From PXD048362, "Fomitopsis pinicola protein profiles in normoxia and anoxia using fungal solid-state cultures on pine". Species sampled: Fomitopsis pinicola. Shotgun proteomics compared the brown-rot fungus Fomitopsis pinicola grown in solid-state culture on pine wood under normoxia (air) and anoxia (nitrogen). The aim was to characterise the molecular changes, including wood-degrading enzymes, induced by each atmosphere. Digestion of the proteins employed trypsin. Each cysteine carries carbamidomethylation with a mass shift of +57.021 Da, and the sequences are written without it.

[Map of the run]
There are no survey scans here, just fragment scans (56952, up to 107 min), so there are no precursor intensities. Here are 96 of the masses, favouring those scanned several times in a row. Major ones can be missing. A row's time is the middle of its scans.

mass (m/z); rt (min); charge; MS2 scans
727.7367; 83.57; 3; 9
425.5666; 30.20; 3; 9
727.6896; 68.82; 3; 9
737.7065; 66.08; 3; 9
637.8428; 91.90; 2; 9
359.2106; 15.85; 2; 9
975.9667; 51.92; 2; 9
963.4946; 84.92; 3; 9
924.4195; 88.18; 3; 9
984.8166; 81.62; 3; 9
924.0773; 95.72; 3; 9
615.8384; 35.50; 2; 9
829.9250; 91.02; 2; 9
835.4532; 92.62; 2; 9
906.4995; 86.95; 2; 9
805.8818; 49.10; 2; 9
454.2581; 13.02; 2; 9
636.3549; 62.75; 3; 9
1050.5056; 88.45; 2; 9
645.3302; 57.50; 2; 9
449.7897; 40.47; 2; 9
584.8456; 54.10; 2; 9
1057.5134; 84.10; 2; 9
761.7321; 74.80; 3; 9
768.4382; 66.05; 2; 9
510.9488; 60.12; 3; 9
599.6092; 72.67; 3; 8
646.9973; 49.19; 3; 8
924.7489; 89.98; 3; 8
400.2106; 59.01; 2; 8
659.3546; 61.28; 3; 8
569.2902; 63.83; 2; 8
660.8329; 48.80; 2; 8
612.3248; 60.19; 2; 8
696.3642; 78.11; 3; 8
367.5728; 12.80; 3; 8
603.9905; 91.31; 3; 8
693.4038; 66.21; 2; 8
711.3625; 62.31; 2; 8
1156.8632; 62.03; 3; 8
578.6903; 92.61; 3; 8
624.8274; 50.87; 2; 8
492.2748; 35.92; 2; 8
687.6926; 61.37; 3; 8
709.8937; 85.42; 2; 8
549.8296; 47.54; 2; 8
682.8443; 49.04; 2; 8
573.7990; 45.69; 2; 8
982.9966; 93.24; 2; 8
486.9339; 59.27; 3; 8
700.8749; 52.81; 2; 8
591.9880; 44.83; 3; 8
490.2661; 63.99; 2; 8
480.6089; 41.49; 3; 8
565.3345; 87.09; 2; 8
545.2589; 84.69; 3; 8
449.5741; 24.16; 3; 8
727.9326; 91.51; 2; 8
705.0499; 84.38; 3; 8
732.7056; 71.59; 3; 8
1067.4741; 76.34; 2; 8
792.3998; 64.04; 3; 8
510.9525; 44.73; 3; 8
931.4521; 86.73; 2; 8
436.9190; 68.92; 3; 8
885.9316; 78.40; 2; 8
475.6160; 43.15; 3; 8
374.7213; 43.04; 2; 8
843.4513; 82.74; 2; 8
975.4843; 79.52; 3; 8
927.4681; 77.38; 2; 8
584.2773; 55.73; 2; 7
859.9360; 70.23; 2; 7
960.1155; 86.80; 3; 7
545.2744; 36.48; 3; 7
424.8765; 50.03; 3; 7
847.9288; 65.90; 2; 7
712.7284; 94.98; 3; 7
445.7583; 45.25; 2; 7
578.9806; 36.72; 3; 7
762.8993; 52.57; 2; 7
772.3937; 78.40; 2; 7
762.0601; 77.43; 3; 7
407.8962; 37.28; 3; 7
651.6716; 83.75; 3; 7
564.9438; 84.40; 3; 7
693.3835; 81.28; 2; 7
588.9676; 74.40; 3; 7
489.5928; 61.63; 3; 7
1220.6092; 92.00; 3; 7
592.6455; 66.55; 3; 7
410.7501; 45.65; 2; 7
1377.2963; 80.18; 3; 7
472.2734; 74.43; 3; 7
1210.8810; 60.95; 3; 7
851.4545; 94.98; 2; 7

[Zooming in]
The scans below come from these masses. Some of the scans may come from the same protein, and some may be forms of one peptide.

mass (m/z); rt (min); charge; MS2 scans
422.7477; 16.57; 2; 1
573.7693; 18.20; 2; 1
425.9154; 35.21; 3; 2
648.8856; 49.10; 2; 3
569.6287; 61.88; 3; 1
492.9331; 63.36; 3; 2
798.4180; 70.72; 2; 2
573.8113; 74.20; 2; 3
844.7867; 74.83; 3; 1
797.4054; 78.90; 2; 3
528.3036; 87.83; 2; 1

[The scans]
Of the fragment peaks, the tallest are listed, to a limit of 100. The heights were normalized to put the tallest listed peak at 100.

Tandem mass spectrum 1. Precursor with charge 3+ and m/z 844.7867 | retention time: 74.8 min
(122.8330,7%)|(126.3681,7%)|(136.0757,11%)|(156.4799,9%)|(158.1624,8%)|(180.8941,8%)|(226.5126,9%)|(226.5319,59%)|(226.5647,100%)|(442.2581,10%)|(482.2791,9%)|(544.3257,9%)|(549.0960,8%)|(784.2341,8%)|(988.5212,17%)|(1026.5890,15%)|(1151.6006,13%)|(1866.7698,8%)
ID: SAIAVQAGKEAVNAAYETTLAQGLR (60%); or anything else (40%)
What each peak is: [(544.33, "y5"), (1151.60, "y10"), (442.26, "b5"), (136.08, "imm Y")]

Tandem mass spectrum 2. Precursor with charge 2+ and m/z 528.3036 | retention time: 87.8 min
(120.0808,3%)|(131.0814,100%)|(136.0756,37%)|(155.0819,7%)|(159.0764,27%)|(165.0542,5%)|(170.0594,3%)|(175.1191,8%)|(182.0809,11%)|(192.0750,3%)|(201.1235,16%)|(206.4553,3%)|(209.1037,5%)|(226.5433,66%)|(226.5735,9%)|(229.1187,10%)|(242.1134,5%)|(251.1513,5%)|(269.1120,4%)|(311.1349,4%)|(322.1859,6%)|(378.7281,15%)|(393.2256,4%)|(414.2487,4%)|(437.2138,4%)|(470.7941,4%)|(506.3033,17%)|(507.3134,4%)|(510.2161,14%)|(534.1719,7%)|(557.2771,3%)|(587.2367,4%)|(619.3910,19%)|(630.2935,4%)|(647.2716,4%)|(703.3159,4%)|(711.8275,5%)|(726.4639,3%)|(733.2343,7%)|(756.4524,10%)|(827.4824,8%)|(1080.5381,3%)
ID: DLAHLLAFR (70%); or DLAHLIAFR (30%)
Leucine and isoleucine cannot be told apart here.
What each peak is under the best match: [(175.12, "y1"), (322.19, "y2"), (393.23, "y3"), (506.30, "y4"), (619.39, "y5"), (756.45, "y6"), (378.73, "y6++"), (827.48, "y7"), (414.25, "y7++"), (470.79, "y8++"), (229.12, "b2"), (437.21, "b4"), (201.12, "a2"), (120.08, "imm F")]

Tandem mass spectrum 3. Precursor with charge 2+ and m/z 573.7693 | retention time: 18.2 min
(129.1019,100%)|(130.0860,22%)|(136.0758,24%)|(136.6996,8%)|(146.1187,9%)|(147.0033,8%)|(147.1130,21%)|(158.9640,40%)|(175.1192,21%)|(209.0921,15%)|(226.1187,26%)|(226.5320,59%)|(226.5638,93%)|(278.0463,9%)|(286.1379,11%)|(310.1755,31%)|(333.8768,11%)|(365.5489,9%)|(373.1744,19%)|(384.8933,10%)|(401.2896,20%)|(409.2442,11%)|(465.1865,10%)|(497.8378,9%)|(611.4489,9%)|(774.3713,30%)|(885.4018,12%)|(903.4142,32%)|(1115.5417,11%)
ID: DKEYSDVYK (99%)
What each peak is: [(147.11, "y1"), (310.18, "y2"), (409.24, "y3"), (774.37, "y6"), (903.41, "y7"), (373.17, "b3"), (129.10, "y1-H2O"), (130.09, "y1-NH3"), (885.40, "y7-H2O"), (226.12, "b2-H2O"), (136.08, "imm Y")]

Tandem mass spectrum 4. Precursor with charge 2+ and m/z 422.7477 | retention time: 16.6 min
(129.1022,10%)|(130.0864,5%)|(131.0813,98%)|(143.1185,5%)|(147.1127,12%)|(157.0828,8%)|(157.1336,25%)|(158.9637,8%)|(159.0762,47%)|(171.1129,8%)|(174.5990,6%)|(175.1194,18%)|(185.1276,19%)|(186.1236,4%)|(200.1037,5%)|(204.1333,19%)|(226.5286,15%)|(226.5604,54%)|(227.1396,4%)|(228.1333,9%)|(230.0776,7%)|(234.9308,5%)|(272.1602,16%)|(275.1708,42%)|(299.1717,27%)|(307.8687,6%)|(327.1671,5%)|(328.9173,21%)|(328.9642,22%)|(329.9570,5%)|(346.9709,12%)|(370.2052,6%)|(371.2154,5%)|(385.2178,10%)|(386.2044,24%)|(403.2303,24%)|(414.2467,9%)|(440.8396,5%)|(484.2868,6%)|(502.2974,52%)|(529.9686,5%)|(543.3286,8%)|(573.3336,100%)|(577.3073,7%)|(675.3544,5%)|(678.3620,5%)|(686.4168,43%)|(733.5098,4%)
ID: SAIAVQAGK (99%)
What each peak is: [(147.11, "y1"), (204.13, "y2"), (275.17, "y3"), (403.23, "y4"), (502.30, "y5"), (573.33, "y6"), (686.42, "y7"), (159.08, "b2"), (272.16, "b3"), (129.10, "y1-H2O"), (130.09, "y1-NH3"), (186.12, "y2-H2O"), (385.22, "y4-H2O"), (386.20, "y4-NH3"), (131.08, "a2"), (143.12, "AV-CO internal"), (157.13, "AI-CO internal"), (171.11, "AV internal"), (185.13, "AI internal"), (200.10, "QA internal"), (228.13, "VQ internal"), (299.17, "AVQ internal"), (370.21, "AVQA internal")]

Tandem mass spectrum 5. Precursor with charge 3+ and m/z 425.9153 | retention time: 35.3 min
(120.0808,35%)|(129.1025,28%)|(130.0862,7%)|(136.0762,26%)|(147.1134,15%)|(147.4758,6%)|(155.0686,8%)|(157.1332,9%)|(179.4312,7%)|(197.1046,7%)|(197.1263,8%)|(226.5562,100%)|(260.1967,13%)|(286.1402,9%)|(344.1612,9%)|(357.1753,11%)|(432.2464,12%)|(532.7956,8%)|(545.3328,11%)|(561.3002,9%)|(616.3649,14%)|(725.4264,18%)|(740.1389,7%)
ID: AKPTYVAIGDIK (99%)
What each peak is: [(147.11, "y1"), (260.20, "y2"), (432.25, "y4"), (545.33, "y5"), (616.36, "y6"), (561.30, "b5"), (129.10, "y1-H2O"), (130.09, "y1-NH3"), (286.14, "IGD internal"), (357.18, "AIGD internal"), (136.08, "imm Y")]

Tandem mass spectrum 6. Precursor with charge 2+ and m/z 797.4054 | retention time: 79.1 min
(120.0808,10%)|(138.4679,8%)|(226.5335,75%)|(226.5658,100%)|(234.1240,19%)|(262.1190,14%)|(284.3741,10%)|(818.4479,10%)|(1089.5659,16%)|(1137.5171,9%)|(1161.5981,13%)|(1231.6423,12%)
ID: NFTAAEAASWGLISR (90%)
What each peak is: [(818.45, "y7"), (1089.57, "y10"), (1231.64, "y12"), (262.12, "b2"), (234.12, "a2"), (120.08, "imm F")]

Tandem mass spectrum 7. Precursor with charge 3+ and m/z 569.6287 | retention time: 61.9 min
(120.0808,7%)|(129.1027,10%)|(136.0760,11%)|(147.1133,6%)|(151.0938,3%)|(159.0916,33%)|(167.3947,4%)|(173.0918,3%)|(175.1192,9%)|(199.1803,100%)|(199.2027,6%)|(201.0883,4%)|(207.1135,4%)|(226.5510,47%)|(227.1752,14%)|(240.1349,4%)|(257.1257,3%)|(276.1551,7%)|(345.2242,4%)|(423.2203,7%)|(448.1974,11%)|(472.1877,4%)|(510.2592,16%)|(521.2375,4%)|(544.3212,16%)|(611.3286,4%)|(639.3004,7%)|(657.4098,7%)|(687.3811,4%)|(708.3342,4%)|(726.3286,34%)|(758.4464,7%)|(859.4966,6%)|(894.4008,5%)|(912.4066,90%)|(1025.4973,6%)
ID: EAVNAAYETTLAQGLR (90%)
What each peak is: [(175.12, "y1"), (345.22, "y3"), (544.32, "y5"), (657.41, "y6"), (758.45, "y7"), (859.50, "y8"), (201.09, "b2"), (173.09, "a2"), (136.08, "imm Y")]
Probably mixed in: LIWSESFEK, charge 2, m/z 569.79; its peaks: y1 147.11, b2 227.18, y2 276.16, y4 510.26, y5 639.30, y6 726.33, y7 912.41, y8 1025.50

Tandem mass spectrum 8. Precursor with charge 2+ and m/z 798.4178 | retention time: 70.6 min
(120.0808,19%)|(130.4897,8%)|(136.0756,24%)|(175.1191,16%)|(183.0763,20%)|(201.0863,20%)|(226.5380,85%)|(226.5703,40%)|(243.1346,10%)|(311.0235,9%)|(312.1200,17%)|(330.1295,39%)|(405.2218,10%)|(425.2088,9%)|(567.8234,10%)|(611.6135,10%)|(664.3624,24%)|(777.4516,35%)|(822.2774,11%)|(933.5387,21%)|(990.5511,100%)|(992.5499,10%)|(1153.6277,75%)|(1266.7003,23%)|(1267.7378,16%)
ID: EAELYGGVLSTSLTR (99%)
What each peak is: [(175.12, "y1"), (664.36, "y6"), (777.45, "y7"), (933.54, "y9"), (990.55, "y10"), (1153.63, "y11"), (1266.70, "y12"), (201.09, "b2"), (330.13, "b3"), (183.08, "b2-H2O"), (312.12, "b3-H2O"), (425.21, "b4-H2O"), (243.13, "EL internal"), (136.08, "imm Y")]

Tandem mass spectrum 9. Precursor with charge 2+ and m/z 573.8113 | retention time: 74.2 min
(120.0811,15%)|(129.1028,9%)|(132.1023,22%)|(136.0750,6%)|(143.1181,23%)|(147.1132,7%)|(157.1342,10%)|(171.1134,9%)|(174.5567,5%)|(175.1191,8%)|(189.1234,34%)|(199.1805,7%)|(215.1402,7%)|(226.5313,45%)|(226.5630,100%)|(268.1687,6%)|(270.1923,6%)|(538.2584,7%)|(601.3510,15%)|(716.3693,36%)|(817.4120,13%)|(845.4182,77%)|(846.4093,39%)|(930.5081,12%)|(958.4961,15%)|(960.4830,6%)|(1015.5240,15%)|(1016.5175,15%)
ID: RLPYADELGL (99%)
What each peak is: [(132.10, "y1"), (189.12, "y2"), (270.19, "b2"), (601.35, "b5"), (716.37, "b6"), (845.42, "b7"), (958.50, "b8"), (1015.52, "b9"), (171.11, "y2-H2O"), (930.51, "a8"), (136.08, "imm Y")]

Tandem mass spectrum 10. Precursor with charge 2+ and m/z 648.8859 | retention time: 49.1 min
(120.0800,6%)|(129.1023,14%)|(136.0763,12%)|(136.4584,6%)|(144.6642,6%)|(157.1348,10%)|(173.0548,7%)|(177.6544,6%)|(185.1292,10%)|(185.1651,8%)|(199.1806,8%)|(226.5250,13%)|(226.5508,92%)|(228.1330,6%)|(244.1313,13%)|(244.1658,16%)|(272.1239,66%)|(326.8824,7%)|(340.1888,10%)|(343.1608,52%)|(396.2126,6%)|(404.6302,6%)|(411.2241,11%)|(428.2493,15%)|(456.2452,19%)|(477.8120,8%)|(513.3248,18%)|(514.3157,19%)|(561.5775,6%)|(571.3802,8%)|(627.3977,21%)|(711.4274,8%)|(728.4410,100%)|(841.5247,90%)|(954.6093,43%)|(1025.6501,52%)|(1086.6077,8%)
ID: DGVALITLNRPK (99%)
What each peak is: [(244.17, "y2"), (627.40, "y5"), (728.44, "y6"), (841.52, "y7"), (954.61, "y8"), (477.81, "y8++"), (1025.65, "y9"), (513.32, "y9++"), (173.05, "b2"), (272.12, "b3"), (343.16, "b4"), (456.25, "b5"), (129.10, "y1-H2O"), (244.13, "a3"), (428.25, "a5"), (157.13, "AL-CO internal"), (185.13, "AL internal"), (228.13, "LN internal")]

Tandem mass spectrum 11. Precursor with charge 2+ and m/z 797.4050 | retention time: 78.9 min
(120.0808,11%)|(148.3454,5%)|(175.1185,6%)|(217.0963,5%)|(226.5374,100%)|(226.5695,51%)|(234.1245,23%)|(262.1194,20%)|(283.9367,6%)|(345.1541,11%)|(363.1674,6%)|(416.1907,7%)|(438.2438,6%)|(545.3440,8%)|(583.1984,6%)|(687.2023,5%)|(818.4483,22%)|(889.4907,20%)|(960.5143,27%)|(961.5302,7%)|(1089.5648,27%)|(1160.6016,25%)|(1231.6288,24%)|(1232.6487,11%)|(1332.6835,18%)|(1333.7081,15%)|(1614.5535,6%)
Same precursor as scan 6 and at about the same time. The peaks in common include scan 6's b2, y7, y10 and y12.
ID: NFTAAEAASWGLISR (99%)
What each peak is: [(175.12, "y1"), (545.34, "y5"), (818.45, "y7"), (889.49, "y8"), (960.51, "y9"), (1089.56, "y10"), (1160.60, "y11"), (1231.63, "y12"), (262.12, "b2"), (363.17, "b3"), (1332.68, "b13"), (345.15, "b3-H2O"), (416.19, "b4-H2O"), (234.12, "a2"), (120.08, "imm F")]

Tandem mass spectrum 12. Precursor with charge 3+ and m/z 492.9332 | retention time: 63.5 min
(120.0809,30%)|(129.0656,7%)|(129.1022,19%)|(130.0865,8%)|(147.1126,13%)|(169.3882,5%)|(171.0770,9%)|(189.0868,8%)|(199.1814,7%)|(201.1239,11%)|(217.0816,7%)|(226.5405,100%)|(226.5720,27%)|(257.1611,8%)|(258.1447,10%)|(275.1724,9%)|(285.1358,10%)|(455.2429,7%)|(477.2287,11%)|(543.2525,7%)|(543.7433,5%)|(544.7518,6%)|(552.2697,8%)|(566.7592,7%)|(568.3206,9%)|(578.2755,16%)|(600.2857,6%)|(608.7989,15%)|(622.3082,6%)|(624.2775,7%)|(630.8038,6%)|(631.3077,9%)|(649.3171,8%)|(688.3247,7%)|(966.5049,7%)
ID: LLFHGLFATSDQK (99%)
What each peak is: [(147.11, "y1"), (275.17, "y2"), (477.23, "y4"), (578.28, "y5"), (649.32, "y6"), (455.24, "y8++"), (966.50, "y9"), (552.27, "y10++"), (568.32, "b5"), (129.10, "y1-H2O"), (130.09, "y1-NH3"), (257.16, "y2-H2O"), (258.14, "y2-NH3"), (631.31, "y6-H2O"), (199.18, "a2"), (120.08, "imm F")]

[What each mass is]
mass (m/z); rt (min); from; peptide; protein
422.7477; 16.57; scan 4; SAIAVQAGK; Probable enoyl-CoA hydratase, mitochondrial (S8F3B0)
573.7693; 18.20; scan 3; DKEYSDVYK; Probable enoyl-CoA hydratase, mitochondrial (S8F3B0)
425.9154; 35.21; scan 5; AKPTYVAIGDIK; Cytochrome b-c1 complex subunit 2, mitochondrial (S8E5T2)
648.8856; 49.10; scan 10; DGVALITLNRPK; Probable enoyl-CoA hydratase, mitochondrial (S8F3B0)
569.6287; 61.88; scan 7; EAVNAAYETTLAQGLR; Probable enoyl-CoA hydratase, mitochondrial (S8F3B0)
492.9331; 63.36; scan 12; LLFHGLFATSDQK; Probable enoyl-CoA hydratase, mitochondrial (S8F3B0)
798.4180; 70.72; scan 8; EAELYGGVLSTSLTR; Cytochrome b-c1 complex subunit 2, mitochondrial (S8E5T2)
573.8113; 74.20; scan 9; RLPYADELGL; Cytochrome b-c1 complex subunit 2, mitochondrial (S8E5T2)
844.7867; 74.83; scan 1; SAIAVQAGKEAVNAAYETTLAQGLR (uncertain); Probable enoyl-CoA hydratase, mitochondrial (S8F3B0), if the peptide is right
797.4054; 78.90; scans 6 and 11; NFTAAEAASWGLISR; Probable enoyl-CoA hydratase, mitochondrial (S8F3B0)
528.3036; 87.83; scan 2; DLAHLLAFR (I or L uncertain); Cytochrome b-c1 complex subunit 2, mitochondrial (S8E5T2)

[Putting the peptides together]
- Scans 2, 5, 8 and 9: 4 peptides of Cytochrome b-c1 complex subunit 2, mitochondrial (FOMPIDRAFT_1023992, S8E5T2, Fomitopsis schrenkii). These scans cover residues 81-95, 155-163 and 402-423 of its 423 residues.
- Scans 3, 4, 6, 7, 10, 11 and 12: 6 peptides of Probable enoyl-CoA hydratase, mitochondrial (FOMPIDRAFT_1026546, S8F3B0, Fomitopsis schrenkii). These scans cover residues 16-27, 76-84, 168-182, 202-226 and 230-242 of its 259 residues. Scan 1 may belong here too.